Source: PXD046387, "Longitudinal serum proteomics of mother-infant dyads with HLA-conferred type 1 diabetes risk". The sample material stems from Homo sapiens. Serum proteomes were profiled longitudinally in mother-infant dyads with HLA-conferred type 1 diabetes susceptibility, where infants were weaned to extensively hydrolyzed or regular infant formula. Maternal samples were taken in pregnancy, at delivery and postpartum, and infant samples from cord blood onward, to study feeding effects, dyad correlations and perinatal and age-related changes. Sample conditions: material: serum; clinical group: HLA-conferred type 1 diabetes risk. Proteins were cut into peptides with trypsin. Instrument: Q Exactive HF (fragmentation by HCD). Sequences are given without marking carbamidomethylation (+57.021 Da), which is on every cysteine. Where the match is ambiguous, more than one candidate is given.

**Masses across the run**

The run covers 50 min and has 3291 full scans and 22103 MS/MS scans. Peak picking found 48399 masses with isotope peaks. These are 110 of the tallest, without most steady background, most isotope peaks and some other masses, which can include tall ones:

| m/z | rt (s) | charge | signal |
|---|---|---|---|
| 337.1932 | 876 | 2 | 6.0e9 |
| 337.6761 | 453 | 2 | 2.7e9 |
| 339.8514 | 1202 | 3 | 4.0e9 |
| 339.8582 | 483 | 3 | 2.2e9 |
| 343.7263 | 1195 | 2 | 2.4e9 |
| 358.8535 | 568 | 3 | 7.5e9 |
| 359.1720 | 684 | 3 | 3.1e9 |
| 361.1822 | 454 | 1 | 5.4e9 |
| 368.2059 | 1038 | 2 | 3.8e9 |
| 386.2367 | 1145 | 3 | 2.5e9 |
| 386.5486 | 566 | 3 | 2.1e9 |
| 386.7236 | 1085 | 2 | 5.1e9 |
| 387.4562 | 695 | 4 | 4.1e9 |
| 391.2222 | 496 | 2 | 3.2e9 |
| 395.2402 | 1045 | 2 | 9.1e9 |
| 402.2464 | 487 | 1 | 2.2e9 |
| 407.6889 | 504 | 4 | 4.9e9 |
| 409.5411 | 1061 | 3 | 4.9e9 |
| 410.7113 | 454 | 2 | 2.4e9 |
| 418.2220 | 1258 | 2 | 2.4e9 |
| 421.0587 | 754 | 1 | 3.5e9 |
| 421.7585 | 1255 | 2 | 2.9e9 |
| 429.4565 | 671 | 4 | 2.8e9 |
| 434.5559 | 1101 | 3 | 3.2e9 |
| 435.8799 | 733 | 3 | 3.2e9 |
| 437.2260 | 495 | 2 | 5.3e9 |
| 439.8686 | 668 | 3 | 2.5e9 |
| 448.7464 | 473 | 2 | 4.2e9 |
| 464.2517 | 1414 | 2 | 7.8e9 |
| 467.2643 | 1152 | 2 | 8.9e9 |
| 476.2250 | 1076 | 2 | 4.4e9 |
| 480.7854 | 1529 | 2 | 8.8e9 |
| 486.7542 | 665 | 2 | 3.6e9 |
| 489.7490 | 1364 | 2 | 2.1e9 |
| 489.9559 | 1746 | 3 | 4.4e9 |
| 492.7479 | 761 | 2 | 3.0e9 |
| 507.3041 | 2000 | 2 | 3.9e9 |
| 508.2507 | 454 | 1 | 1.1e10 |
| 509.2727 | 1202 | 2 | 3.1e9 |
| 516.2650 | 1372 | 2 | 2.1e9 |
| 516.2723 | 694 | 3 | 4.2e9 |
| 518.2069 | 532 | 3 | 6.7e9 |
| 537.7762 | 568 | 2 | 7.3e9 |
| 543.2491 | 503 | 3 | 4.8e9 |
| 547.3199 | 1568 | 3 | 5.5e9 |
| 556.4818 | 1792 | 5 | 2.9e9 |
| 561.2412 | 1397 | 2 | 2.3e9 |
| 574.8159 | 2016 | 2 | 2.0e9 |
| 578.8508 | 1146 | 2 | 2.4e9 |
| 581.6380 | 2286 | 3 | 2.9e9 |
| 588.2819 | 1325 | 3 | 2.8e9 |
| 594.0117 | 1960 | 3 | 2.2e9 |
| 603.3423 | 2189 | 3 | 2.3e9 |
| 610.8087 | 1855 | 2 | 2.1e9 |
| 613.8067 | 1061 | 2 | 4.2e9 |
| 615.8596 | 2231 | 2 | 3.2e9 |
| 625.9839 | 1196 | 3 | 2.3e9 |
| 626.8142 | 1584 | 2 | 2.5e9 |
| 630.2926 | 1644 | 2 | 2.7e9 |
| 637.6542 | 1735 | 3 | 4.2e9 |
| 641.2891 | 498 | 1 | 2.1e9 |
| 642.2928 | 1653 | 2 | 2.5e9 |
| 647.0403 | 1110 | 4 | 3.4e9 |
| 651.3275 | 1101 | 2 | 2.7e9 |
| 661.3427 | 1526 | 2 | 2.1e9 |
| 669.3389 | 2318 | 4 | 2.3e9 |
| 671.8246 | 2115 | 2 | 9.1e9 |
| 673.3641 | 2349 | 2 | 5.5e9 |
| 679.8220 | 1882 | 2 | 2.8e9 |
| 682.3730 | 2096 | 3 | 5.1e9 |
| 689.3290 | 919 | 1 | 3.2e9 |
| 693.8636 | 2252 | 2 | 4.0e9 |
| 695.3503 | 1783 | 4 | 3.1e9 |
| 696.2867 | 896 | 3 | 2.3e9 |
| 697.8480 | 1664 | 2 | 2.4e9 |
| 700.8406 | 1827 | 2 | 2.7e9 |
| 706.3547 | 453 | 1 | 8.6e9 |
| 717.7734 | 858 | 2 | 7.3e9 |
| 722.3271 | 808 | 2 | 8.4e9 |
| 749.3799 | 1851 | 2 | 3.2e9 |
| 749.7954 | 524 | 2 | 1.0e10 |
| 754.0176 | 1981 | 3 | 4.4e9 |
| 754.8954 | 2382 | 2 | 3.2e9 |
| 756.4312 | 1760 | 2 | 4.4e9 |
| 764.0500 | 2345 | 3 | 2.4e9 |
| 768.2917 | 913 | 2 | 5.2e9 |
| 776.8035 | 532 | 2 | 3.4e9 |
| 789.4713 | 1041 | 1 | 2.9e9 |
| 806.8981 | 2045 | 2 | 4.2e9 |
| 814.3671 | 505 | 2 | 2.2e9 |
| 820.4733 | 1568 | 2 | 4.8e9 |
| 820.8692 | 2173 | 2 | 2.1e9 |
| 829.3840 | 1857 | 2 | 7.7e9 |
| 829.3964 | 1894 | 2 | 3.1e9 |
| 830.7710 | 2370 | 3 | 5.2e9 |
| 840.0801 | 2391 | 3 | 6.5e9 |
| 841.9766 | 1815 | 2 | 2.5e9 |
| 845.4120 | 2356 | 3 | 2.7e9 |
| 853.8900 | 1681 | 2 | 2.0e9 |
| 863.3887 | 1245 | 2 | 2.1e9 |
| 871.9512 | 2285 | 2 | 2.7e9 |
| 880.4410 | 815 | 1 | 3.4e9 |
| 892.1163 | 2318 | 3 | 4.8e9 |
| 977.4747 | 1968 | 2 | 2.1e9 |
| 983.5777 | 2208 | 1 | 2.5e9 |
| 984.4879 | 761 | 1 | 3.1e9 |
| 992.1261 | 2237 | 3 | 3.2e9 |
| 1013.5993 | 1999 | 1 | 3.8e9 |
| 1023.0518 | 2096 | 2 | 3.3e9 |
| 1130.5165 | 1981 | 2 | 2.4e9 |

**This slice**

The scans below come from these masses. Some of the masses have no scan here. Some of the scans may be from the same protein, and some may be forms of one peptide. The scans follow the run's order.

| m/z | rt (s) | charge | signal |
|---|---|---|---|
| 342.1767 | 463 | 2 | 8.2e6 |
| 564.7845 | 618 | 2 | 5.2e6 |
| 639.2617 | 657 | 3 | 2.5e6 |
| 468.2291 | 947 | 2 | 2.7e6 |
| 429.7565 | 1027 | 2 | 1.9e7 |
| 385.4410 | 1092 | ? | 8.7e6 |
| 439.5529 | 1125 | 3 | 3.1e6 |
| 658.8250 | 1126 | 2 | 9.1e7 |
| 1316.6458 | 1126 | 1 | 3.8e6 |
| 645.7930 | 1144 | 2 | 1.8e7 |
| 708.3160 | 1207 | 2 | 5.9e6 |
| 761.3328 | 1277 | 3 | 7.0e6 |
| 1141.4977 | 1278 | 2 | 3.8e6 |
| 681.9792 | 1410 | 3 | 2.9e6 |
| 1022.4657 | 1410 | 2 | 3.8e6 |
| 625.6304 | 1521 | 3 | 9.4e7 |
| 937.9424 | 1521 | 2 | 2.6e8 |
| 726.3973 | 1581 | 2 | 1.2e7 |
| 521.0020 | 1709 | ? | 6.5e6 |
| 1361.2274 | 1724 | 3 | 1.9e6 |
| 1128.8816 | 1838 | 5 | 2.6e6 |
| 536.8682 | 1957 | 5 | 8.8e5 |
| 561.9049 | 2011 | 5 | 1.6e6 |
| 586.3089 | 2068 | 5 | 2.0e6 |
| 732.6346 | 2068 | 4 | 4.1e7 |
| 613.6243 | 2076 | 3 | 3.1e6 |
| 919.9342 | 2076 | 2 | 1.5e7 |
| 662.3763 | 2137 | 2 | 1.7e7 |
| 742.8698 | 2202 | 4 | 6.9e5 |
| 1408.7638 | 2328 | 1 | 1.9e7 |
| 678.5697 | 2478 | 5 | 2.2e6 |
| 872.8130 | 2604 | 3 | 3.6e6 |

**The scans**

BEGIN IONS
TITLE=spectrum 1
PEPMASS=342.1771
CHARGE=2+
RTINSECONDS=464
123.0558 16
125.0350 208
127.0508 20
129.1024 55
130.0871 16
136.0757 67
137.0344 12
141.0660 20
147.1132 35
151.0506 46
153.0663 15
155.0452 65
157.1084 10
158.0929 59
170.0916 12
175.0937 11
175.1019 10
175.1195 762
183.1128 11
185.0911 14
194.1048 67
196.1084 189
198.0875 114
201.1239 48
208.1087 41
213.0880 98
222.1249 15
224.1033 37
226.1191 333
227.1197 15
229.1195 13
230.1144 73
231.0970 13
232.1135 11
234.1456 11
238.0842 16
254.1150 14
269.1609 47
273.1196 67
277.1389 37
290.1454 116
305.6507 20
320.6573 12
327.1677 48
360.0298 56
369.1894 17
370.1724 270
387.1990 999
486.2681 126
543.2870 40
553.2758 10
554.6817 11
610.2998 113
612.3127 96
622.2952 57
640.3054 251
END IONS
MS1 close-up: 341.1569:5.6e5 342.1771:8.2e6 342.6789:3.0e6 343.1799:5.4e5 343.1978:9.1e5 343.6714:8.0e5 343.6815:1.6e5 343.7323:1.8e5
Best hit: AS(-18.01)GVPDR
Posterior probability: 90%
Other candidates: n/a
Explained peaks: 175.1195 y1, 290.1454 y2, 387.1990 y3, 486.2681 y4, 543.2870 y5, 612.3127 y6, 141.0660 b2, 198.0875 b3, 157.1084 y1-H2O, 158.0929 y1-NH3, 273.1196 y2-NH3, 369.1894 y3-H2O, 370.1724 y3-NH3, 123.0558 b2-H2O, 170.0916 a3, 127.0508 int S(-18.01)G, 185.0911 int PD-CO, 208.1087 int S(-18.01)GV-H2O, 213.0880 int PD, 226.1191 int S(-18.01)GV

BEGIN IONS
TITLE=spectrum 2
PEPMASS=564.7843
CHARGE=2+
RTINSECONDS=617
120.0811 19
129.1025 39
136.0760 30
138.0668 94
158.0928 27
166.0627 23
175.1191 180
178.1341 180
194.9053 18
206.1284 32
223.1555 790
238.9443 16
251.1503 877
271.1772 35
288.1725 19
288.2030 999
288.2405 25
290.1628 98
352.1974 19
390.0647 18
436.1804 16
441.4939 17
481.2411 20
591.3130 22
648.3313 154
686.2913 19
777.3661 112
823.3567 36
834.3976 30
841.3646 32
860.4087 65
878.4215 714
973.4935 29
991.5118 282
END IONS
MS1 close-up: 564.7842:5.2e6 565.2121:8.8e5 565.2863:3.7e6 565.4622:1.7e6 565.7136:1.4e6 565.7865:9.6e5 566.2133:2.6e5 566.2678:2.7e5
Best hit: HLTEGSTDLR
Posterior probability: 99%
Other candidates: n/a
Explained peaks: 175.1191 y1, 288.2030 y2, 591.3130 y5, 648.3313 y6, 878.4215 y8, 991.5118 y9, 251.1503 b2, 352.1974 b3, 481.2411 b4, 841.3646 b8, 158.0928 y1-NH3, 271.1772 y2-NH3, 860.4087 y8-H2O, 973.4935 y9-H2O, 823.3567 b8-H2O, 223.1555 a2

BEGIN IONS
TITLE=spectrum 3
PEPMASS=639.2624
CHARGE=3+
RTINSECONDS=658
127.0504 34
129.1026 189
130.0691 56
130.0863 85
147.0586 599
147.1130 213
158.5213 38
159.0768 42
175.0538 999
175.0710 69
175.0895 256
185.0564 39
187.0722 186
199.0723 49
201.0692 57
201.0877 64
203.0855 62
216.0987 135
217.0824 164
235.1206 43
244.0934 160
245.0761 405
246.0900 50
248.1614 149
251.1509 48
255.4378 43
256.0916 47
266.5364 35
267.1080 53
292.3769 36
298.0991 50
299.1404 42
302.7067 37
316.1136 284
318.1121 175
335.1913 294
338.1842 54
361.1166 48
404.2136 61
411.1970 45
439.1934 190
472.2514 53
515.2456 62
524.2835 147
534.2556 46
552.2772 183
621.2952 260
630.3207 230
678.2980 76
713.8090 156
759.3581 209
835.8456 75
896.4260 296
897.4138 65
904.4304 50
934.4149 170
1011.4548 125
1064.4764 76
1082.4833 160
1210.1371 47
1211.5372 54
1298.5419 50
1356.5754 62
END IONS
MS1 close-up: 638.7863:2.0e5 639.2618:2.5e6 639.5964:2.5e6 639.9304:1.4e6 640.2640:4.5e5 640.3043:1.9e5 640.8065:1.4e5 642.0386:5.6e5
Best hit: (+43.01)-MADEAGSEADHEGTHSTK
Posterior probability: 90%
Other candidates: n/a
Explained peaks: 147.1130 y1, 248.1614 y2, 335.1913 y3, 472.2514 y4, 630.3207 y6, 759.3581 y7, 896.4260 y8, 1011.4548 y9, 1082.4833 y10, 1211.5372 y11, 1298.5419 y12, 678.2980 y13++, 713.8090 y14++, 835.8456 y16++, 175.0538 b1, 246.0900 b2, 361.1166 b3, 129.1026 y1-H2O, 130.0863 y1-NH3, 1064.4764 y10-H2O, 147.0586 a1, 159.0768 int GT, 187.0722 int AD, 199.0723 int SE-H2O, 201.0877 int EA, 216.0987 int AGS, 217.0824 int SE, 245.0761 int DE, 267.1080 int HE, 316.1136 int ADE

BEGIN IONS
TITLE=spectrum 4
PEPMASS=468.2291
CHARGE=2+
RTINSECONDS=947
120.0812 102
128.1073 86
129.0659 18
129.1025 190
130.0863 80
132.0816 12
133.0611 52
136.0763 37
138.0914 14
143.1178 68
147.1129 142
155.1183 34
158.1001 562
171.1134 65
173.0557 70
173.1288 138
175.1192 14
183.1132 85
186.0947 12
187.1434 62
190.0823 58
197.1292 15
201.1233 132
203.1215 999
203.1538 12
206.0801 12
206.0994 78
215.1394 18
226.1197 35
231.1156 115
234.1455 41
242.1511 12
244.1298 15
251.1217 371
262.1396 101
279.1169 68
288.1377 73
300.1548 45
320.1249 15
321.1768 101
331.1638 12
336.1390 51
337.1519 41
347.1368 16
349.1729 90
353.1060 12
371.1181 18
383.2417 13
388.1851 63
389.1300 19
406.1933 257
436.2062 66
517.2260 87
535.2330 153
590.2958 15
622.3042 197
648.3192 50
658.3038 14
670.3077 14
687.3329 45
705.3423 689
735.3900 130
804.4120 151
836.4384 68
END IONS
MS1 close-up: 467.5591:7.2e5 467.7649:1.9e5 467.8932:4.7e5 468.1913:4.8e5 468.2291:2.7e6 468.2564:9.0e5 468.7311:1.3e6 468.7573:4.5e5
Best hit: MVGLEGSDK
Posterior probability: 99%
Other candidates: n/a
Explained peaks: 147.1129 y1, 262.1396 y2, 349.1729 y3, 406.1933 y4, 535.2330 y5, 648.3192 y6, 705.3423 y7, 804.4120 y8, 231.1156 b2, 288.1377 b3, 129.1025 y1-H2O, 130.0863 y1-NH3, 244.1298 y2-H2O, 331.1638 y3-H2O, 388.1851 y4-H2O, 517.2260 y5-H2O, 687.3329 y7-H2O, 203.1215 a2, 143.1178 int GL-CO, 171.1134 int GL, 300.1548 int GLE, 389.1300 int EGSD

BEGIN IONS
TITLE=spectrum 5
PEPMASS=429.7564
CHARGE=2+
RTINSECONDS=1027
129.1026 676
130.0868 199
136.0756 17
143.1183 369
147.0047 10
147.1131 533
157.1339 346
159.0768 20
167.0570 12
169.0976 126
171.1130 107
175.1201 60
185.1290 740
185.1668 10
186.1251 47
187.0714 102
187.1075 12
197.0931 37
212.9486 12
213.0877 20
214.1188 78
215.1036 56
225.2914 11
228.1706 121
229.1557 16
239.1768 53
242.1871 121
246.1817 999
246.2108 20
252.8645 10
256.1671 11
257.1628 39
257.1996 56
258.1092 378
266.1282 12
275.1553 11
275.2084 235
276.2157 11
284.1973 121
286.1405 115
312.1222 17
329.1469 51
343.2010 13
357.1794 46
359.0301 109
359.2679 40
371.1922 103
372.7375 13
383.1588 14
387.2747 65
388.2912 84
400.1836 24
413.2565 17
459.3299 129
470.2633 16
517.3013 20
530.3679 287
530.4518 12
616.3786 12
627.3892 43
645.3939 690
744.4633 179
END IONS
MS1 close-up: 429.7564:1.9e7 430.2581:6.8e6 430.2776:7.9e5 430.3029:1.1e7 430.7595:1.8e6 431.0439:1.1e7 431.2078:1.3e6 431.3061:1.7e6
Best hit: (+43.01)-AVDAALKK
Posterior probability: 70%
Other candidates: n/a
Explained peaks: 147.1131 y1, 275.2084 y2, 388.2912 y3, 459.3299 y4, 530.3679 y5, 645.3939 y6, 744.4633 y7, 372.7375 y7++, 214.1188 b2, 329.1469 b3, 400.1836 b4, 129.1026 y1-H2O, 130.0868 y1-NH3, 257.1996 y2-H2O, 627.3892 y6-H2O, 186.1251 a2, 256.1671 int AAL, 258.1092 int DAA, 286.1405 int VDA, 357.1794 int VDAA, 371.1922 int DAAL

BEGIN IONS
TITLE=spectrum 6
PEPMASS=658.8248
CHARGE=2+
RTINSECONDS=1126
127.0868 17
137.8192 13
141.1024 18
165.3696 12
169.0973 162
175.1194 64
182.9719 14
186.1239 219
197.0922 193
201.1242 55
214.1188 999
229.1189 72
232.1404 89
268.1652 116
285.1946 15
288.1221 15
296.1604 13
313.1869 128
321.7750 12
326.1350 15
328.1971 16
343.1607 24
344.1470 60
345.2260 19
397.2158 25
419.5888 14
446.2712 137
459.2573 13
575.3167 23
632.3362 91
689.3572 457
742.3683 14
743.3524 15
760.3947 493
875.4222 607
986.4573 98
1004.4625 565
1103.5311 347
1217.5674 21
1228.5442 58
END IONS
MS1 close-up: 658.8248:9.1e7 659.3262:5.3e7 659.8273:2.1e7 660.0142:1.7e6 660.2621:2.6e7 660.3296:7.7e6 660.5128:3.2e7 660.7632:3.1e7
Best hit: VNVEDAGGETLGR
Posterior probability: 99%
Other candidates: n/a
Explained peaks: 175.1194 y1, 232.1404 y2, 345.2260 y3, 446.2712 y4, 575.3167 y5, 632.3362 y6, 689.3572 y7, 760.3947 y8, 875.4222 y9, 1004.4625 y10, 1103.5311 y11, 1217.5674 y12, 214.1188 b2, 313.1869 b3, 328.1971 y3-NH3, 986.4573 y10-H2O, 197.0922 b2-NH3, 296.1604 b3-NH3, 186.1239 a2, 285.1946 a3, 201.1242 int VE-CO, 229.1189 int VE, 326.1350 int VED-H2O, 343.1607 int NVE, 344.1470 int VED

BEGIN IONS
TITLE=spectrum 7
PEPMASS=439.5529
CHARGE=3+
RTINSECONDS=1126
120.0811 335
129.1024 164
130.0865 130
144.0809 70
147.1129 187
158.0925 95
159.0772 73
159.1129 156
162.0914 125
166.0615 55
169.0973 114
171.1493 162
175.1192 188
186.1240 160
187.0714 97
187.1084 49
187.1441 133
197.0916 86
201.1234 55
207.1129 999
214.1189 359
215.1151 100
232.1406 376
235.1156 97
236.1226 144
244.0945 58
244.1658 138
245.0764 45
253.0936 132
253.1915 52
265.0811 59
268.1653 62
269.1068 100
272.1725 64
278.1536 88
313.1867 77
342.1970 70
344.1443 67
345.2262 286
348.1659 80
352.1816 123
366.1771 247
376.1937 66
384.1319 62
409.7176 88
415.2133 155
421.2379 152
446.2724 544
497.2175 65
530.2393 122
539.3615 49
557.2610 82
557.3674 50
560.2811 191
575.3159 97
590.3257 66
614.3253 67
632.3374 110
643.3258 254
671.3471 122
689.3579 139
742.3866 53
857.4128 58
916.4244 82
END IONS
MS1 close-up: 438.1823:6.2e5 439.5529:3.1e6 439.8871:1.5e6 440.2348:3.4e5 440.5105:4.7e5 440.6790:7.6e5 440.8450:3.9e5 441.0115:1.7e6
The same neutral mass as scan 6, in a different charge state and at about the same time. Recurring here: scan 6's b3, y1, y2, y3, y4, y5, y6 and y7.
Best hit: VNVEDAGGETLGR
Posterior probability: 99%
Other candidates: n/a
Explained peaks: 175.1192 y1, 232.1406 y2, 345.2262 y3, 446.2724 y4, 575.3159 y5, 632.3374 y6, 689.3579 y7, 214.1189 b2, 313.1867 b3, 557.2610 b5, 158.0925 y1-NH3, 215.1151 y2-NH3, 614.3253 y6-H2O, 671.3471 y7-H2O, 742.3866 y8-H2O, 857.4128 y9-H2O, 197.0916 b2-NH3, 186.1240 a2, 244.0945 int DAG, 344.1443 int VED

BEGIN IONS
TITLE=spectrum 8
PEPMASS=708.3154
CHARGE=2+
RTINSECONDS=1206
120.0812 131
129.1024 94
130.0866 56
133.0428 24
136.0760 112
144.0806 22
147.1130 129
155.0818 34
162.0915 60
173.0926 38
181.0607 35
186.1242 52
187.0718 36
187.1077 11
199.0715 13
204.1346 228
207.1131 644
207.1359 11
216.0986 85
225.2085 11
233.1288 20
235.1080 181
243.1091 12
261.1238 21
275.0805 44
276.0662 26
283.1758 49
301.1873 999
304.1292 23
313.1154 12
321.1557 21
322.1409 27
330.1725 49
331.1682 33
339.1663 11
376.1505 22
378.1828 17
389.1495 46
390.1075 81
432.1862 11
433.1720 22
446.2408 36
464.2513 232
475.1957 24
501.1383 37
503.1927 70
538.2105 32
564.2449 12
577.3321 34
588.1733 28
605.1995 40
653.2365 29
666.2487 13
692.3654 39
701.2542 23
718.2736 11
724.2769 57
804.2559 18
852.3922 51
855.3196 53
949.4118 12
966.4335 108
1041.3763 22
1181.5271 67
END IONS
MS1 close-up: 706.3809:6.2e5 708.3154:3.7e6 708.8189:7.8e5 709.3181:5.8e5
Best hit: SFSQNCDIYPGK
Posterior probability: 99%
Other candidates: n/a
Explained peaks: 147.1130 y1, 204.1346 y2, 301.1873 y3, 464.2513 y4, 577.3321 y5, 692.3654 y6, 852.3922 y7, 966.4335 y8, 1181.5271 y10, 235.1080 b2, 322.1409 b3, 564.2449 b5, 724.2769 b6, 129.1024 y1-H2O, 130.0866 y1-NH3, 186.1242 y2-H2O, 187.1077 y2-NH3, 283.1758 y3-H2O, 446.2408 y4-H2O, 949.4118 y8-NH3, 304.1292 b3-H2O, 432.1862 b4-H2O, 433.1720 b4-NH3, 207.1131 a2, 155.0818 int PG, 216.0986 int SQ, 233.1288 int YP-CO, 243.1091 int QN, 261.1238 int YP, 275.0805 int NC, 276.0662 int CD, 389.1495 int CDI, 390.1075 int NCD, 503.1927 int NCDI, 120.0812 immonium F, 133.0428 immonium C(cam), 136.0760 immonium Y

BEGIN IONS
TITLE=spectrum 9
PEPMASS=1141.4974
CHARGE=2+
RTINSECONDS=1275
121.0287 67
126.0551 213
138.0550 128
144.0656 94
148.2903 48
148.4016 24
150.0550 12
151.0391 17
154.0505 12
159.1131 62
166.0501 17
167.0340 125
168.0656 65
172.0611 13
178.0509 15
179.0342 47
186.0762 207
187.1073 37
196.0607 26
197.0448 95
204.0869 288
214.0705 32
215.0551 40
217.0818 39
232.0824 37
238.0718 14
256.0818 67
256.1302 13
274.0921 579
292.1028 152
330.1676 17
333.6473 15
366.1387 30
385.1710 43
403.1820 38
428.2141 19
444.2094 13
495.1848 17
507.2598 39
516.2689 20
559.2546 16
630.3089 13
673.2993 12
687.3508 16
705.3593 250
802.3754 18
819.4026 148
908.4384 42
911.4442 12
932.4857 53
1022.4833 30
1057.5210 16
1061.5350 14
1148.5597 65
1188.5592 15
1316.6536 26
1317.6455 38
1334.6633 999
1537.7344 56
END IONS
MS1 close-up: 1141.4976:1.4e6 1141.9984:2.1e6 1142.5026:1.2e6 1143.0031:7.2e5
Best hit: SVSEINPTTQMK + O-linked sugar of composition HexNAc1Hex1NeuAc2 (+947.323 Da) (site open)
Posterior probability: 90%
Other candidates: n/a
Explained peaks: 507.2598 y4, 705.3593 y6, 819.4026 y7, 932.4857 y8, 1061.5350 y9, 1148.5597 y10, 187.1073 b2, 403.1820 b4, 516.2689 b5, 630.3089 b6, 1057.5210 b10, 1188.5592 b11, 687.3508 y6-H2O, 802.3754 y7-NH3, 256.1302 b3-H2O, 385.1710 b4-H2O, 911.4442 b9-H2O, 159.1131 a2, 138.0550 HexNAc fragment, 144.0656 HexNAc fragment, 168.0656 HexNAc-2H2O, 186.0762 HexNAc-H2O, 204.0869 HexNAc, 274.0921 NeuAc-H2O, 292.1028 NeuAc, 366.1387 HexHexNAc, 1334.6633 Y0, 1537.7344 Y1, 217.0818 int SE, 330.1676 int SEI, 428.2141 int PTTQ, 444.2094 int SEIN, 559.2546 int PTTQM

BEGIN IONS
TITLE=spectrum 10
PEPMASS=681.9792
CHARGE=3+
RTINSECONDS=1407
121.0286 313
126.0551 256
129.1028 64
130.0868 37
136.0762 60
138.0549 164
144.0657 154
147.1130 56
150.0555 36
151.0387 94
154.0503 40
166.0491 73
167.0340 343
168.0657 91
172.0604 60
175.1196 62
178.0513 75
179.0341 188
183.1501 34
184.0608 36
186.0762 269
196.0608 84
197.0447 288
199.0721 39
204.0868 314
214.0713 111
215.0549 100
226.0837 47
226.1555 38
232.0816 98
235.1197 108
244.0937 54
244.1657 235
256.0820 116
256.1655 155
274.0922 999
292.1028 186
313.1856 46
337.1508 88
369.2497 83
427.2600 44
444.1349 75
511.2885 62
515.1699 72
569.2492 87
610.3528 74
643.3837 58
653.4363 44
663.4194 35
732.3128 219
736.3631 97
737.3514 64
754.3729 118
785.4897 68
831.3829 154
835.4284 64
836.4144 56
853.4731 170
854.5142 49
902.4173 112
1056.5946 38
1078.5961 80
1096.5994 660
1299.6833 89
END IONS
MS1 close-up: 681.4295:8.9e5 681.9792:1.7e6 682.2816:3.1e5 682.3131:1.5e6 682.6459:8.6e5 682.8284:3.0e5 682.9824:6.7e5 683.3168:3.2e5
Best hit: ENPLT(+947.32)QAVPK
Posterior probability: 90%
Other candidates: n/a
Explained peaks: 147.1130 y1, 244.1657 y2, 643.3837 y6, 427.2600 y8++, 244.0937 b2, 754.3729 b7, 129.1028 y1-H2O, 130.0868 y1-NH3, 226.1555 y2-H2O, 313.1856 y6-H2O++, 226.0837 b2-H2O, 736.3631 b7-H2O, 737.3514 b7-NH3, 835.4284 b8-H2O, 836.4144 b8-NH3, 138.0549 HexNAc fragment, 144.0657 HexNAc fragment, 168.0657 HexNAc-2H2O, 186.0762 HexNAc-H2O, 204.0868 HexNAc, 274.0922 NeuAc-H2O, 292.1028 NeuAc, 1096.5994 Y0, 1299.6833 Y1, 511.2885 int PLTQA, 610.3528 int PLTQAV

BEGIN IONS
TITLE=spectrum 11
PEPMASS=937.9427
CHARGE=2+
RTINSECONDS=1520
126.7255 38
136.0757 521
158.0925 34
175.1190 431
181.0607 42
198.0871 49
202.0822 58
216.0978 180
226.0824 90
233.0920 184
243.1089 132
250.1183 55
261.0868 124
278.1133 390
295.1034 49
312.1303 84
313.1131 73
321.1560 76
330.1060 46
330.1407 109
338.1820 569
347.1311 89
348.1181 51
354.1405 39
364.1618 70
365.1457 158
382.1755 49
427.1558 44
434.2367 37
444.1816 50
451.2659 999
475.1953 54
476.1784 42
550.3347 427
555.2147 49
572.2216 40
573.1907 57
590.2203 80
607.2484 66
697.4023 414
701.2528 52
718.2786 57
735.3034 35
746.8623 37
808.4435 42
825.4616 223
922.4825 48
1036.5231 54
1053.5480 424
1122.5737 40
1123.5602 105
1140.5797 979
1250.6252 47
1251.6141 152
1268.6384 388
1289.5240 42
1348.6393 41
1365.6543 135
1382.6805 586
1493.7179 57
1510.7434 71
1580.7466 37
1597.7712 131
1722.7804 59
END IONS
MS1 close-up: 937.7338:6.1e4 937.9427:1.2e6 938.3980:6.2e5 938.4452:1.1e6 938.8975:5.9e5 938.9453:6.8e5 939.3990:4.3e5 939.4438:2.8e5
Best hit: YNSQNQSNNQFVLYR
Posterior probability: 99%
Other candidates: n/a
Explained peaks: 175.1190 y1, 338.1820 y2, 451.2659 y3, 550.3347 y4, 697.4023 y5, 825.4616 y6, 1053.5480 y8, 1140.5797 y9, 1268.6384 y10, 1382.6805 y11, 1510.7434 y12, 1597.7712 y13, 278.1133 b2, 365.1457 b3, 607.2484 b5, 735.3034 b6, 158.0925 y1-NH3, 321.1560 y2-NH3, 434.2367 y3-NH3, 922.4825 y7-NH3, 1036.5231 y8-NH3, 1122.5737 y9-H2O, 1123.5602 y9-NH3, 1250.6252 y10-H2O, 1251.6141 y10-NH3, 1365.6543 y11-NH3, 1493.7179 y12-NH3, 746.8623 y12-H2O++, 1580.7466 y13-NH3, 261.0868 b2-NH3, 347.1311 b3-H2O, 348.1181 b3-NH3, 475.1953 b4-H2O, 476.1784 b4-NH3, 590.2203 b5-NH3, 718.2786 b6-NH3, 250.1183 a2, 198.0871 int SQ-H2O, 202.0822 int NS, 216.0978 int SQ, 243.1089 int QN, 312.1303 int NSQ-H2O, 330.1407 int NSQ, 444.1816 int NSQN, 136.0757 immonium Y

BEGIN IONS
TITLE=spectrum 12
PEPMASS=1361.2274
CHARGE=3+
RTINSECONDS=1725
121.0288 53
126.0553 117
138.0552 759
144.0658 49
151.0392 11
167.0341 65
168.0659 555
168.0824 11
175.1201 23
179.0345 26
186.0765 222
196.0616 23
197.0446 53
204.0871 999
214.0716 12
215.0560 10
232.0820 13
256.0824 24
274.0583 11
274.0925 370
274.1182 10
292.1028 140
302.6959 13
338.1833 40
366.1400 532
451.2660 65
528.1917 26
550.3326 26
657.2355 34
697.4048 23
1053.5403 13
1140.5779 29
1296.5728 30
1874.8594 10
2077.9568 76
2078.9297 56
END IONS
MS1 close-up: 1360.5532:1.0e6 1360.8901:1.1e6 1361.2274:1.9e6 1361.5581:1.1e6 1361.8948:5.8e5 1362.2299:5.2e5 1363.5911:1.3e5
Best hit: YNSQN(+2204.77)QSNNQFVLYR as its M+2 isotope
Posterior probability: 90%
Other candidates: n/a
Explained peaks: 175.1201 y1, 338.1833 y2, 451.2660 y3, 550.3326 y4, 697.4048 y5, 1053.5403 y8, 1140.5779 y9, 138.0552 HexNAc fragment, 144.0658 HexNAc fragment, 168.0659 HexNAc-2H2O, 186.0765 HexNAc-H2O, 204.0871 HexNAc, 274.0925 NeuAc-H2O, 292.1028 NeuAc, 366.1400 HexHexNAc, 528.1917 Hex2HexNAc, 657.2355 HexHexNAcNeuAc, 1874.8594 Y0, 2077.9568 Y1

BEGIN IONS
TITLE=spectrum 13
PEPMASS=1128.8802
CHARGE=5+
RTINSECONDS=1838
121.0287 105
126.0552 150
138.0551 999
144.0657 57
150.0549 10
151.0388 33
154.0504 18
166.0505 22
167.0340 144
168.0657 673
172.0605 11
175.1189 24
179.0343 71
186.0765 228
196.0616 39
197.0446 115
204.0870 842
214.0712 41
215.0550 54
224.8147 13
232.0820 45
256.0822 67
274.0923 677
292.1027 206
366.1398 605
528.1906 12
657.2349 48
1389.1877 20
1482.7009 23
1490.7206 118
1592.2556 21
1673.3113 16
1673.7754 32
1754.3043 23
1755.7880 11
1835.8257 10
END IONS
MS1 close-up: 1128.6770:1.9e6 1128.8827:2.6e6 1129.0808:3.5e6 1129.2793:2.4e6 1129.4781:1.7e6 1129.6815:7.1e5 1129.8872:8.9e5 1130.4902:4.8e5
Best hit: unknown

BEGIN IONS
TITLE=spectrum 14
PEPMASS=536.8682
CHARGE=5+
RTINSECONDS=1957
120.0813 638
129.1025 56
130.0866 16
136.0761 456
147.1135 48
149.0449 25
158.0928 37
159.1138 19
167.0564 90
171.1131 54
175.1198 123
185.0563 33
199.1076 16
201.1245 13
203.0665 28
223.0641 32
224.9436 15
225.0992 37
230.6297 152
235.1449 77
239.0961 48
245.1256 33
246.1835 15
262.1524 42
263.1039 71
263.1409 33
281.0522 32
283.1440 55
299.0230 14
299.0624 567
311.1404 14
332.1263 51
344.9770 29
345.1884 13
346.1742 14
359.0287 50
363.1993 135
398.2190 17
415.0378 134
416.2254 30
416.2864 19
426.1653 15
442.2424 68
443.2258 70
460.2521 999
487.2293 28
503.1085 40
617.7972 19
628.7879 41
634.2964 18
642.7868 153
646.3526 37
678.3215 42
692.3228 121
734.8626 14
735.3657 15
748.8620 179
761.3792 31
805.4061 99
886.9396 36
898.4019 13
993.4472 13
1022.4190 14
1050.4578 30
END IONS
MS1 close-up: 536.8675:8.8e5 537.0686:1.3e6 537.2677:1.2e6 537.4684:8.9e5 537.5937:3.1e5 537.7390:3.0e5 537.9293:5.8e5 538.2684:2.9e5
Best hit: YVSHFETEGPHVLLYFDSVPTSR
Posterior probability: 99%
Other candidates: n/a
Explained peaks: 175.1198 y1, 262.1524 y2, 363.1993 y3, 460.2521 y4, 230.6297 y4++, 646.3526 y6, 761.3792 y7, 263.1409 b2, 487.2293 b4, 634.2964 b5, 993.4472 b8, 1050.4578 b9, 642.7868 b11++, 692.3228 b12++, 748.8620 b13++, 805.4061 b14++, 886.9396 b15++, 158.0928 y1-NH3, 345.1884 y3-H2O, 346.1742 y3-NH3, 442.2424 y4-H2O, 443.2258 y4-NH3, 245.1256 b2-H2O, 235.1449 a2, 171.1131 int PT-CO, 185.0563 int DS-H2O, 199.1076 int PT, 203.0665 int DS, 225.0992 int SH, 263.1039 int FD, 283.1440 int YF-CO, 311.1404 int YF, 426.1653 int YFD, 120.0813 immonium F, 136.0761 immonium Y

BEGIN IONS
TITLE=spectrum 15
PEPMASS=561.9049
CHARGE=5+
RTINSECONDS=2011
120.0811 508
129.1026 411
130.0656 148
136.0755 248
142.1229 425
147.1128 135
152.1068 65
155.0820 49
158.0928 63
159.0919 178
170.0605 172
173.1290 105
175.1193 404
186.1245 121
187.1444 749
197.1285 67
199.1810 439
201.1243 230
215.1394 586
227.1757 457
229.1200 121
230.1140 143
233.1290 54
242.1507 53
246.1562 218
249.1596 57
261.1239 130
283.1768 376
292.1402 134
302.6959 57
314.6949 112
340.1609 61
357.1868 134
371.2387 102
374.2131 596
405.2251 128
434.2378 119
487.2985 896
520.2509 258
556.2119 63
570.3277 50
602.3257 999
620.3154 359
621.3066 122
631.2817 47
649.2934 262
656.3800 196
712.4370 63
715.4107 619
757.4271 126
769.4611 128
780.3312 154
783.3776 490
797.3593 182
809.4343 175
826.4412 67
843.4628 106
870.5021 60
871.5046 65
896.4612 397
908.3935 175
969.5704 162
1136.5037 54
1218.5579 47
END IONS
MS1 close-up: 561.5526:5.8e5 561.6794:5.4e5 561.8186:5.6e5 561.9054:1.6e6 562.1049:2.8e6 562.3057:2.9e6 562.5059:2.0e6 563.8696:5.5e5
Best hit: ITPGKPYILTVPGHLDEMQLDIQAR
Posterior probability: 99%
Other candidates: n/a
Explained peaks: 175.1193 y1, 246.1562 y2, 374.2131 y3, 487.2985 y4, 602.3257 y5, 715.4107 y6, 843.4628 y7, 215.1394 b2, 249.1596 b5++, 757.4271 b7, 870.5021 b8, 158.0928 y1-NH3, 357.1868 y3-NH3, 826.4412 y7-NH3, 197.1285 b2-H2O, 187.1444 a2, 155.0820 int PG, 173.1290 int TV-CO, 186.1245 int GK, 201.1243 int TV, 229.1200 int LD, 233.1290 int PY-CO, 242.1507 int QL, 261.1239 int PY, 283.1768 int PGK, 292.1402 int PGH, 405.2251 int PGHL, 520.2509 int PGHLD, 649.2934 int PGHLDE, 656.3800 int PGKPYI, 136.0755 immonium Y, 871.5046 b8 isotope
Another precursor seems to contribute: LLIYWASTR, 2+, precursor 561.82. Ions: 227.1757 b2, 434.2378 y4, 620.3154 y5, 783.3776 y6, 896.4612 y7

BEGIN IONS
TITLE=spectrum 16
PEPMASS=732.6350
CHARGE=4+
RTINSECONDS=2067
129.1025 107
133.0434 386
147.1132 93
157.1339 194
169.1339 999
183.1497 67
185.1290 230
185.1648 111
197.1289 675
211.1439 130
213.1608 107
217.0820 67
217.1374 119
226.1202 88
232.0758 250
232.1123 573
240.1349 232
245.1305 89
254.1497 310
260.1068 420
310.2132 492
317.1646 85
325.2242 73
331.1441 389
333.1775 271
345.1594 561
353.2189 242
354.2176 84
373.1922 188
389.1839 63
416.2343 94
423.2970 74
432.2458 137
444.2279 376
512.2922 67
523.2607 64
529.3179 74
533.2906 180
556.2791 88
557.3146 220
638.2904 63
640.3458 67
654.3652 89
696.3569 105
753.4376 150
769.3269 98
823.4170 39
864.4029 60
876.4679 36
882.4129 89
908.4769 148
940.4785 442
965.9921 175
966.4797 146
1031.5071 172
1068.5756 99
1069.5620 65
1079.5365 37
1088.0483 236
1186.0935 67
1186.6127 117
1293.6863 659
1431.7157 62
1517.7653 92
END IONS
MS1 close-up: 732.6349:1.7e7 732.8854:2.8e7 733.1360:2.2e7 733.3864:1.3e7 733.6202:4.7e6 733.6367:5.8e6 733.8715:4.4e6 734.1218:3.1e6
Best hit: IACVLPVLMDGIQSHPQKPFYTVGEK
Posterior probability: 99%
Other candidates: n/a
Explained peaks: 147.1132 y1, 333.1775 y3, 432.2458 y4, 533.2906 y5, 696.3569 y6, 940.4785 y8, 1068.5756 y9, 1293.6863 y11, 1517.7653 y13, 823.4170 y14++, 908.4769 y16++, 965.9921 y17++, 1031.5071 y18++, 1088.0483 y19++, 185.1290 b2, 345.1594 b3, 444.2279 b4, 557.3146 b5, 654.3652 b6, 753.4376 b7, 129.1025 y1-H2O, 1079.5365 y19-NH3++, 157.1339 a2, 317.1646 a3, 416.2343 a4, 529.3179 a5, 310.2132 int VLP, 331.1441 int ACV, 373.1922 int CVL, 423.2970 int LPVL, 556.2791 int PVLMD, 133.0434 immonium C(cam)

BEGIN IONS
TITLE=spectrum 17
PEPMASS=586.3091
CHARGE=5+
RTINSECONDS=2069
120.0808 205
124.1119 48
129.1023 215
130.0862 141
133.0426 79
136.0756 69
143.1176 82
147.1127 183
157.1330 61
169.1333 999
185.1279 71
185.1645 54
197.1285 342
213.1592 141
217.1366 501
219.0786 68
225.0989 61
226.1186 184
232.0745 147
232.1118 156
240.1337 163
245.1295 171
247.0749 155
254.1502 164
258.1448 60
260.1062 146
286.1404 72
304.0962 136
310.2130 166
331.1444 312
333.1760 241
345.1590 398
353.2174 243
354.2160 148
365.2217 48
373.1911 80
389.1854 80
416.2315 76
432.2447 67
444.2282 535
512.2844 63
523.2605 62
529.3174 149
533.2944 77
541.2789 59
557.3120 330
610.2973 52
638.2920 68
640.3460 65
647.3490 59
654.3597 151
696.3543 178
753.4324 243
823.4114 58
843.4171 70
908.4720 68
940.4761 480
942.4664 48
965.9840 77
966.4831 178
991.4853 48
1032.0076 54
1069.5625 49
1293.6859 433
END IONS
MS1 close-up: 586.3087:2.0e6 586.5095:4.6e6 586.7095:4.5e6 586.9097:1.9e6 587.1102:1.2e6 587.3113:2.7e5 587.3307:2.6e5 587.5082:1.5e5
The same neutral mass as scan 16, in a different charge state and at about the same time. Shared peaks include that scan's y4, y5, y6, y8, y11, y14++, y16++ and y17++.
Best hit: IACVLPVLMDGIQSHPQKPFYTVGEK
Posterior probability: 99%
Other candidates: n/a
Explained peaks: 147.1127 y1, 333.1760 y3, 432.2447 y4, 533.2944 y5, 696.3543 y6, 843.4171 y7, 940.4761 y8, 1293.6859 y11, 647.3490 y11++, 823.4114 y14++, 908.4720 y16++, 965.9840 y17++, 185.1279 b2, 345.1590 b3, 444.2282 b4, 557.3120 b5, 654.3597 b6, 753.4324 b7, 129.1023 y1-H2O, 130.0862 y1-NH3, 258.1448 y2-H2O, 157.1330 a2, 416.2315 a4, 529.3174 a5, 169.1333 int PV-CO, 185.1645 int VL-CO, 197.1285 int PV, 213.1592 int VL, 217.1366 int LM-CO, 219.0786 int MD-CO, 225.0989 int SH, 226.1186 int PQ, 232.0745 int AC, 232.1118 int CV-CO, 245.1295 int LM, 247.0749 int MD, 260.1062 int CV, 286.1404 int DGI, 304.0962 int MDG, 310.2130 int VLP, 331.1444 int ACV, 354.2160 int PQK, 373.1911 int CVL, 120.0808 immonium F, 133.0426 immonium C(cam), 136.0756 immonium Y

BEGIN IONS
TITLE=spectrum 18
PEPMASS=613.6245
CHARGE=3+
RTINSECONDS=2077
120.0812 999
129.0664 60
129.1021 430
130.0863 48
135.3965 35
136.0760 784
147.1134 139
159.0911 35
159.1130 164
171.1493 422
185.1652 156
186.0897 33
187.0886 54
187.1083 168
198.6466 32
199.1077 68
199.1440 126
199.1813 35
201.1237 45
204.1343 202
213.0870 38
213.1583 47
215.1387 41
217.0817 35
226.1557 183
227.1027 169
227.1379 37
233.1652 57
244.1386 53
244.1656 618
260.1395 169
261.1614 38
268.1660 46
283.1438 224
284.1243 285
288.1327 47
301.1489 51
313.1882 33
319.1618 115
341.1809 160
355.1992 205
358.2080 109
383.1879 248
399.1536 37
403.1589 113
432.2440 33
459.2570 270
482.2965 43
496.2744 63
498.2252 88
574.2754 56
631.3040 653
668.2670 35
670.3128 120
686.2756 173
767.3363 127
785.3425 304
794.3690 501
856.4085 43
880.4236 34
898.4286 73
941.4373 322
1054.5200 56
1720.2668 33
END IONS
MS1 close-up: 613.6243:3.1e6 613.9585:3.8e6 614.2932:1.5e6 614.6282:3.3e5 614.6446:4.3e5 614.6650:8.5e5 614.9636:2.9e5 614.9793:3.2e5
Best hit: TWDPEGVIFYGDTNPK
Posterior probability: 99%
Other candidates: n/a
Explained peaks: 147.1134 y1, 244.1656 y2, 358.2080 y3, 459.2570 y4, 574.2754 y5, 631.3040 y6, 794.3690 y7, 941.4373 y8, 1054.5200 y9, 288.1327 b2, 403.1589 b3, 686.2756 b6, 785.3425 b7, 898.4286 b8, 129.1021 y1-H2O, 130.0863 y1-NH3, 226.1557 y2-H2O, 227.1379 y2-NH3, 341.1809 y3-NH3, 668.2670 b6-H2O, 767.3363 b7-H2O, 880.4236 b8-H2O, 260.1395 a2, 185.1652 int VI-CO, 199.1077 int PE-CO, 213.0870 int DP, 213.1583 int VI, 217.0817 int DT, 227.1027 int PE, 233.1652 int IF-CO, 261.1614 int IF, 284.1243 int PEG, 399.1536 int DPEG, 496.2744 int PEGVI, 120.0812 immonium F, 136.0760 immonium Y, 159.0911 immonium W

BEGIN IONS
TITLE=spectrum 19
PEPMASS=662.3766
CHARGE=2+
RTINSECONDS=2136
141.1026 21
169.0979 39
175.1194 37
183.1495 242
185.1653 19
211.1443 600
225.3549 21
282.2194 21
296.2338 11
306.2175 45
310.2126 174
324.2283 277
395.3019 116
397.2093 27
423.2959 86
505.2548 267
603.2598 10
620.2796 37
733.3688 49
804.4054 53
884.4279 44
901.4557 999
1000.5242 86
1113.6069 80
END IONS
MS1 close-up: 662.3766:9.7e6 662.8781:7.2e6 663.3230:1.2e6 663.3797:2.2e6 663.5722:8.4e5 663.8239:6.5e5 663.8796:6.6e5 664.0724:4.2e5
Best hit: LPLVPALDGCLR
Posterior probability: 99%
Other candidates: n/a
Explained peaks: 175.1194 y1, 505.2548 y4, 620.2796 y5, 733.3688 y6, 804.4054 y7, 901.4557 y8, 1000.5242 y9, 1113.6069 y10, 211.1443 b2, 324.2283 b3, 423.2959 b4, 603.2598 y5-NH3, 884.4279 y8-NH3, 306.2175 b3-H2O, 183.1495 a2, 296.2338 a3, 395.3019 a4, 141.1026 int PA-CO, 169.0979 int PA, 310.2126 int PLV, 397.2093 int PALD

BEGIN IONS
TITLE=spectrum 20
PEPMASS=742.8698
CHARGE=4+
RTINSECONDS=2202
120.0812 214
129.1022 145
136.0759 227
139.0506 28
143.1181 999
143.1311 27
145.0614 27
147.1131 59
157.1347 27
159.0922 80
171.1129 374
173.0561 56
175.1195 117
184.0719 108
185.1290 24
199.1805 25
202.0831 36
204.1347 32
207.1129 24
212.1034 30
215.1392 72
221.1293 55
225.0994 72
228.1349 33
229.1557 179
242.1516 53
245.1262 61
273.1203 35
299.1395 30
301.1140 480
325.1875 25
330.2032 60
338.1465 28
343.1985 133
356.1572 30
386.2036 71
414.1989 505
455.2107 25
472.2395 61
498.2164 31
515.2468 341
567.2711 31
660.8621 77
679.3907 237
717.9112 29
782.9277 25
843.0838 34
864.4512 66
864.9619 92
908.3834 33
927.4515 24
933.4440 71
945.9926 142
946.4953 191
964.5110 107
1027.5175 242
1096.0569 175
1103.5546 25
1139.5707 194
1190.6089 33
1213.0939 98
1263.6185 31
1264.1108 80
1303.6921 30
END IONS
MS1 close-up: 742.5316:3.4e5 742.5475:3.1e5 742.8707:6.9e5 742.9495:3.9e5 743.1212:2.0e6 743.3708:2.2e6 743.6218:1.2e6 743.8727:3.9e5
Best hit: AVGSGATFSHYYYMILSRGQIVFMNR
Posterior probability: 99%
Other candidates: n/a
Explained peaks: 175.1195 y1, 567.2711 y4, 964.5110 y8, 660.8621 y11++, 782.9277 y13++, 864.4512 y14++, 945.9926 y15++, 1027.5175 y16++, 1096.0569 y17++, 1139.5707 y18++, 1213.0939 y19++, 1263.6185 y20++, 933.4440 y24+++, 171.1129 b2, 228.1349 b3, 1190.6089 y10-NH3, 1303.6921 y11-NH3, 143.1181 a2, 145.0614 int GS, 184.0719 int GSG-H2O, 202.0831 int GSG, 225.0994 int SH, 242.1516 int QI, 273.1203 int GSGA, 120.0812 immonium F, 136.0759 immonium Y, 946.4953 y15++ isotope, 1264.1108 y20++ isotope

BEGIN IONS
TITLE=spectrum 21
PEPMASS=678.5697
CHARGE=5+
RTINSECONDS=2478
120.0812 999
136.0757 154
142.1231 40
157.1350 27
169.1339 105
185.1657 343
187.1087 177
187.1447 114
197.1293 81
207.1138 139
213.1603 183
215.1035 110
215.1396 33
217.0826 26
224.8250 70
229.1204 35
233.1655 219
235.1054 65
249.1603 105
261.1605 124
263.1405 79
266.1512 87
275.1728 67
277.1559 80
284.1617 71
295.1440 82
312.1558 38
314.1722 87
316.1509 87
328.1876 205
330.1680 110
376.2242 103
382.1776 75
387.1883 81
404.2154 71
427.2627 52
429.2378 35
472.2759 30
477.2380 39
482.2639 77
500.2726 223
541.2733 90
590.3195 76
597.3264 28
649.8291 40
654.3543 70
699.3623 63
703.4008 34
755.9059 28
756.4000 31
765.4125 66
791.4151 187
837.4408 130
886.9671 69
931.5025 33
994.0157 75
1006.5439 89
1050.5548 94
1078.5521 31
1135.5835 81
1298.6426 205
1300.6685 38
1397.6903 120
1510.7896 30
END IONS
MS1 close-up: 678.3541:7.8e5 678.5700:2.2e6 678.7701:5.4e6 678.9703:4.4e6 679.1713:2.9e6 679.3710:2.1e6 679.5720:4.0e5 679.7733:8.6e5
Best hit: LTDVAPVSFFLVLDVVYLVYESKHLHEGAK
Posterior probability: 99%
Other candidates: n/a
Explained peaks: 275.1728 y3, 404.2154 y4, 541.2733 y5, 654.3543 y6, 791.4151 y7, 1006.5439 y9, 1135.5835 y10, 1298.6426 y11, 649.8291 y11++, 699.3623 y12++, 1510.7896 y13, 755.9059 y13++, 837.4408 y14++, 886.9671 y15++, 994.0157 y17++, 1050.5548 y18++, 931.5025 y24+++, 215.1396 b2, 330.1680 b3, 429.2378 b4, 500.2726 b5, 597.3264 b6, 387.1883 y4-NH3, 197.1293 b2-H2O, 312.1558 b3-H2O, 482.2639 b5-H2O, 765.4125 b8-H2O, 187.1447 a2, 472.2759 a5, 185.1657 int LV-CO, 187.1087 int VS, 213.1603 int LV, 215.1035 int DV, 217.0826 int TD, 229.1204 int LD, 233.1655 int FL-CO, 249.1603 int YL-CO, 261.1605 int FL, 263.1405 int VY, 266.1512 int PVS-H2O, 277.1559 int YL, 284.1617 int PVS, 295.1440 int FF, 314.1722 int DVV, 316.1509 int TDV, 328.1876 int VLD, 376.2242 int VYL, 382.1776 int SFF, 477.2380 int DVVY, 120.0812 immonium F, 136.0757 immonium Y

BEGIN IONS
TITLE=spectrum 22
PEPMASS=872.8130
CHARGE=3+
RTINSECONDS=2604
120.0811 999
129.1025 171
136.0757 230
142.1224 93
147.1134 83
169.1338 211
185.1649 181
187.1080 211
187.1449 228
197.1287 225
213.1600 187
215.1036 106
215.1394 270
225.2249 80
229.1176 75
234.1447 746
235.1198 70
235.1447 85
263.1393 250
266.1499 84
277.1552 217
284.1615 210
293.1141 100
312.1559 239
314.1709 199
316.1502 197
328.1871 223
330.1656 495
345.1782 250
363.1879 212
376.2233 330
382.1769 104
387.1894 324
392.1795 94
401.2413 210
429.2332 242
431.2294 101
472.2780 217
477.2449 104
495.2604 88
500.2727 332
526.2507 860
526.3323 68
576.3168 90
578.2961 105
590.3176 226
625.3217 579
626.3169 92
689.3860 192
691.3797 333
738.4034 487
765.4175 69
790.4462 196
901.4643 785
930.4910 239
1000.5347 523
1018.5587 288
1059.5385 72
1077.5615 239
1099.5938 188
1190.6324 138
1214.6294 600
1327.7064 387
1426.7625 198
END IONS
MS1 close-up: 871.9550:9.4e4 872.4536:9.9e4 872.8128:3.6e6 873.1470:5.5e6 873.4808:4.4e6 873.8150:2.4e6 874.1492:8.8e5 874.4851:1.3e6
Against scan 21, this peptide measures about 772.39 Da lighter. Recurring here: scan 21's b2, b3, b4 and b5. Moved by the same mass: that scan's y9 to 234.1447 (y2 here), y10 to 363.1879 (y3 here), y11 to 526.2507 (y4 here), y13 to 738.4034 (y6 here).
Best hit: LTDVAPVSFFLVLDVVYLVYESK
Posterior probability: 99%
Other candidates: n/a
Explained peaks: 147.1134 y1, 234.1447 y2, 363.1879 y3, 526.2507 y4, 625.3217 y5, 738.4034 y6, 901.4643 y7, 1000.5347 y8, 1099.5938 y9, 1214.6294 y10, 1327.7064 y11, 215.1394 b2, 330.1656 b3, 429.2332 b4, 500.2727 b5, 930.4910 b9, 1077.5615 b10, 1190.6324 b11, 129.1025 y1-H2O, 345.1782 y3-H2O, 197.1287 b2-H2O, 312.1559 b3-H2O, 765.4175 b8-H2O, 1059.5385 b10-H2O, 187.1449 a2, 401.2413 a4, 472.2780 a5, 185.1649 int LV-CO, 187.1080 int VS, 213.1600 int LV, 215.1036 int DV, 229.1176 int LD, 235.1447 int VY-CO, 263.1393 int VY, 266.1499 int PVS-H2O, 277.1552 int YL, 284.1615 int PVS, 293.1141 int YE, 314.1709 int DVV, 316.1502 int TDV, 328.1871 int VLD, 376.2233 int VYL, 382.1769 int SFF, 387.1894 int TDVA, 392.1795 int VYE, 431.2294 int PVSF, 495.2604 int SFFL, 578.2961 int PVSFF, 691.3797 int PVSFFL, 120.0811 immonium F, 136.0757 immonium Y

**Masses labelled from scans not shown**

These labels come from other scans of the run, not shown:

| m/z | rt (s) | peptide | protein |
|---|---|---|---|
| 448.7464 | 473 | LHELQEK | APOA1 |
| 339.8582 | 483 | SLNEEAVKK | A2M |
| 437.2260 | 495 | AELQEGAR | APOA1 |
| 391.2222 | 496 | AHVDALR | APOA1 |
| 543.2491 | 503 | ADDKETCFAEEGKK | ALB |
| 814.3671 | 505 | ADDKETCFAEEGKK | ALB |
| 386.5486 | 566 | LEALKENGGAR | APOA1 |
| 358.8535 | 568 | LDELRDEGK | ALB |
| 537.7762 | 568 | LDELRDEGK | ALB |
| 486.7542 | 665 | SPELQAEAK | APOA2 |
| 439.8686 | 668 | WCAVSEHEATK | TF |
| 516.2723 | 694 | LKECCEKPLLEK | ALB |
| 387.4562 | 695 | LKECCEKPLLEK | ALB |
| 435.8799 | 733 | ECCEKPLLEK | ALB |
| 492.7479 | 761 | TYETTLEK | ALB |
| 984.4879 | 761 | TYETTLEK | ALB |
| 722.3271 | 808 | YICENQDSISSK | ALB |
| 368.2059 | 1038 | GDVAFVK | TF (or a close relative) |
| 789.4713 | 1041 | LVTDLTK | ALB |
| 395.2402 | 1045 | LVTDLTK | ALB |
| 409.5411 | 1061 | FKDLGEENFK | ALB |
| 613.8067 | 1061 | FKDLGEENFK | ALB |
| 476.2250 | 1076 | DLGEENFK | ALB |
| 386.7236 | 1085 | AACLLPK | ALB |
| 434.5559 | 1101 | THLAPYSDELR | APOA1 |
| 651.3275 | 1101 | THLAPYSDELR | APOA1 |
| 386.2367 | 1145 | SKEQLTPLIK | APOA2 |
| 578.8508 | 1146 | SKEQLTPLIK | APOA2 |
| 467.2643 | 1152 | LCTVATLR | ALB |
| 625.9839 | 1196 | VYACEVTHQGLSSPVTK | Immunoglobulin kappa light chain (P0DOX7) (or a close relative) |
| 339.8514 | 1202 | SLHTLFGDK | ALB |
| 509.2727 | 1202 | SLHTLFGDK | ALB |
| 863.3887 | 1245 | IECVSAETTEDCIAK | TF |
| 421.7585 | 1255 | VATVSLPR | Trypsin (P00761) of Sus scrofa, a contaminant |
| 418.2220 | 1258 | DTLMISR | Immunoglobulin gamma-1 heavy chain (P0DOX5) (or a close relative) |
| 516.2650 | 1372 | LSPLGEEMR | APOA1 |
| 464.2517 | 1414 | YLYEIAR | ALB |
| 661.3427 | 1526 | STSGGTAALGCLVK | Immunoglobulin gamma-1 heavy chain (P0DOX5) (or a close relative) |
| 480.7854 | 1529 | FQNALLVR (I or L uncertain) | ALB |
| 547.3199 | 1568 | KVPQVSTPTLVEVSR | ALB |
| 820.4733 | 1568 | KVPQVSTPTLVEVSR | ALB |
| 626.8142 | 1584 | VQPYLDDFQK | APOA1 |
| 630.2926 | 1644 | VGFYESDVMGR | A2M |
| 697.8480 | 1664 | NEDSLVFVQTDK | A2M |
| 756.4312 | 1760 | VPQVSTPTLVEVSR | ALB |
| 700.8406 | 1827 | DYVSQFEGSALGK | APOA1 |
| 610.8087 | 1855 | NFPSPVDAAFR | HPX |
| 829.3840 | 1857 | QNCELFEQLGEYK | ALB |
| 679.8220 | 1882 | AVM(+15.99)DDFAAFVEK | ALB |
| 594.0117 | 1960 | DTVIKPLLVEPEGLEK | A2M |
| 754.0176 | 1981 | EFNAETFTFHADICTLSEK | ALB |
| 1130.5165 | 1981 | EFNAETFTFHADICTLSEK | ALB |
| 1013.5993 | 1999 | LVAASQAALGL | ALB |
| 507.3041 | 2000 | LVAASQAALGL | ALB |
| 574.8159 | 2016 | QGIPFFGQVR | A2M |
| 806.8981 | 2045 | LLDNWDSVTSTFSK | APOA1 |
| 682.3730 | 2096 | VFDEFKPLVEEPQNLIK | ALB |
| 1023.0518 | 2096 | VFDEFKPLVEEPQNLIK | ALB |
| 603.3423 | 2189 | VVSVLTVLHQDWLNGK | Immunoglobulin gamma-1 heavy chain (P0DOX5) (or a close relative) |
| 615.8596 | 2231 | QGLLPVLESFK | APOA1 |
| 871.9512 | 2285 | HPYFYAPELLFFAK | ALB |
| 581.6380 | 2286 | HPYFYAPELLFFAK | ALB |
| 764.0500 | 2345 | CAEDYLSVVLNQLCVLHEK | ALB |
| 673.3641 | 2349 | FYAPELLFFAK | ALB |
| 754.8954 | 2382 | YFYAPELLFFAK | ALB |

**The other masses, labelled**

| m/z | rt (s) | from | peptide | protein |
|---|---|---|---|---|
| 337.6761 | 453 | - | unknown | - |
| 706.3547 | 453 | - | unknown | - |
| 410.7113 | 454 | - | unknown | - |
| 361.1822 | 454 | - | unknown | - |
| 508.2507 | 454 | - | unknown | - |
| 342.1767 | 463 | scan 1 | AS(-18.01)GVPDR | IGKV2D-28 (or a close relative) |
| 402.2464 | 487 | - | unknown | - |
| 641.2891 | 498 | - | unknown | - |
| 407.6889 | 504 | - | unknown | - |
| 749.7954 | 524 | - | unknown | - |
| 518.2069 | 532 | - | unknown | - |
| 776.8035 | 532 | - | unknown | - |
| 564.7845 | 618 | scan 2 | HLTEGSTDLR | APOM |
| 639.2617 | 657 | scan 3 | (+43.01)-MADEAGSEADHEGTHSTK | FGA |
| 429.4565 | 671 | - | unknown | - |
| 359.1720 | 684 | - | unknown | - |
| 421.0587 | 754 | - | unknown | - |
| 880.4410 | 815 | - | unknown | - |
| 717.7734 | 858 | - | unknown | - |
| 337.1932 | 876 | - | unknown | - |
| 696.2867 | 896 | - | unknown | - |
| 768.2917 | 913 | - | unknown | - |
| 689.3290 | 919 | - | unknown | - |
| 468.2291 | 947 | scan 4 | MVGLEGSDK | FCN2 |
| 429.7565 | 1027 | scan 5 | (+43.01)-AVDAALKK (uncertain) | KNG1, if the peptide is right |
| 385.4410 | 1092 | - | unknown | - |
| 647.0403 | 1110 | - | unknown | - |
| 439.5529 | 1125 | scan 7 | VNVEDAGGETLGR | HBG2 (or a close relative) |
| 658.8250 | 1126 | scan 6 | VNVEDAGGETLGR | HBG2 (or a close relative) |
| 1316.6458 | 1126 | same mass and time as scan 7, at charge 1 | VNVEDAGGETLGR | HBG2 (or a close relative) |
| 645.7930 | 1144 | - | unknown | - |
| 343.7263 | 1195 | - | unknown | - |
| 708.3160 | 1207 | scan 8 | SFSQNCDIYPGK | KNG1 |
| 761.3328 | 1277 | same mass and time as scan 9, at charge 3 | SVSEINPTTQMK, carrying O-linked sugar of composition HexNAc1Hex1NeuAc2 (+947.323 Da) at an undetermined site | KNG1 |
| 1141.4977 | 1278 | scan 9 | SVSEINPTTQMK and O-linked sugar of composition HexNAc1Hex1NeuAc2 (+947.323 Da), position not fixed by the fragments | KNG1 |
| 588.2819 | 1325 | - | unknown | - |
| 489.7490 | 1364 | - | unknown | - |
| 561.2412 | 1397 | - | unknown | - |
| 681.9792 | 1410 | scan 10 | ENPLT(+947.32)QAVPK | C7 |
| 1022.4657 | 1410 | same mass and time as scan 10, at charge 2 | ENPLT(+947.32)QAVPK | C7 |
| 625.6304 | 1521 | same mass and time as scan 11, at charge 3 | YNSQNQSNNQFVLYR | KNG1 |
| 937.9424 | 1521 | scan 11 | YNSQNQSNNQFVLYR | KNG1 |
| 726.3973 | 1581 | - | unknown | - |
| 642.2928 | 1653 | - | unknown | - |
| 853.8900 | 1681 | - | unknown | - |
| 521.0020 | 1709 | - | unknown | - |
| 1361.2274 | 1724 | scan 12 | YNSQN(+2204.77)QSNNQFVLYR as its M+2 isotope | KNG1 |
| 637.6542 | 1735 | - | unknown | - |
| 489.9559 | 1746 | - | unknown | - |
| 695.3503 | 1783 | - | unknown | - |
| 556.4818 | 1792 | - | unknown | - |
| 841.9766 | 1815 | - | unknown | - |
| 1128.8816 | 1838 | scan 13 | unknown | - |
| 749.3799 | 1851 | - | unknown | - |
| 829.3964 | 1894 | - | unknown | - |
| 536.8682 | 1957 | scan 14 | YVSHFETEGPHVLLYFDSVPTSR | C4B (or a close relative) |
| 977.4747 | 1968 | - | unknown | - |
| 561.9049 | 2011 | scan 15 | ITPGKPYILTVPGHLDEMQLDIQAR | C4B (or a close relative) |
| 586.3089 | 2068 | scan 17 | IACVLPVLMDGIQSHPQKPFYTVGEK | C7 |
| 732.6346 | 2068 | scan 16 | IACVLPVLMDGIQSHPQKPFYTVGEK | C7 |
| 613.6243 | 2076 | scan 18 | TWDPEGVIFYGDTNPK | SHBG |
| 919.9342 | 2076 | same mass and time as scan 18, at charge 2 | TWDPEGVIFYGDTNPK | SHBG |
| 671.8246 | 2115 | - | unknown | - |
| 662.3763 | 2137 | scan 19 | LPLVPALDGCLR | SHBG |
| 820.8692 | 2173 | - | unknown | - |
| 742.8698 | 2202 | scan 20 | AVGSGATFSHYYYMILSRGQIVFMNR | C4B (or a close relative) |
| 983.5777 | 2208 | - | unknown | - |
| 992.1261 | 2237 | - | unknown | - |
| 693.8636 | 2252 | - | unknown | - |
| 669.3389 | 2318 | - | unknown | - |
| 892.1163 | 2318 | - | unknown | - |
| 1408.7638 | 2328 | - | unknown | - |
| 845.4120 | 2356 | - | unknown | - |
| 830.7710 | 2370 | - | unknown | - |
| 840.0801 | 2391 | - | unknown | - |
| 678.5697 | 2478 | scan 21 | LTDVAPVSFFLVLDVVYLVYESKHLHEGAK | APOL1 |
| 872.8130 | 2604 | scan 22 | LTDVAPVSFFLVLDVVYLVYESK | APOL1 |

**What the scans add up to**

- Scans 8, 9, 11 and 12: 3 peptides of Kininogen-1 (KNG1, P01042). These scans cover residues 44-58, 243-254 and 621-632 of its 644 residues. Scan 5 may belong here too.
- Scans 10, 16 and 17: 2 peptides of Complement component C7 (C7, P10643). These scans cover residues 629-654 and 692-701 of its 843 residues.
- Scans 14, 15 and 20: 3 peptides of Complement C4-B (C4B, P0C0L5). These scans cover residues 245-269, 495-520 and 1511-1533 of its 1744 residues. Each could also come from a close relative.
- Scans 18 and 19: 2 peptides of Sex hormone-binding globulin (SHBG, P04278). These scans cover residues 77-92 and 184-195 of its 402 residues.
- Scans 21 and 22: 2 peptides of Apolipoprotein L1 (APOL1, O14791). These scans cover residues 335-364 of its 398 residues.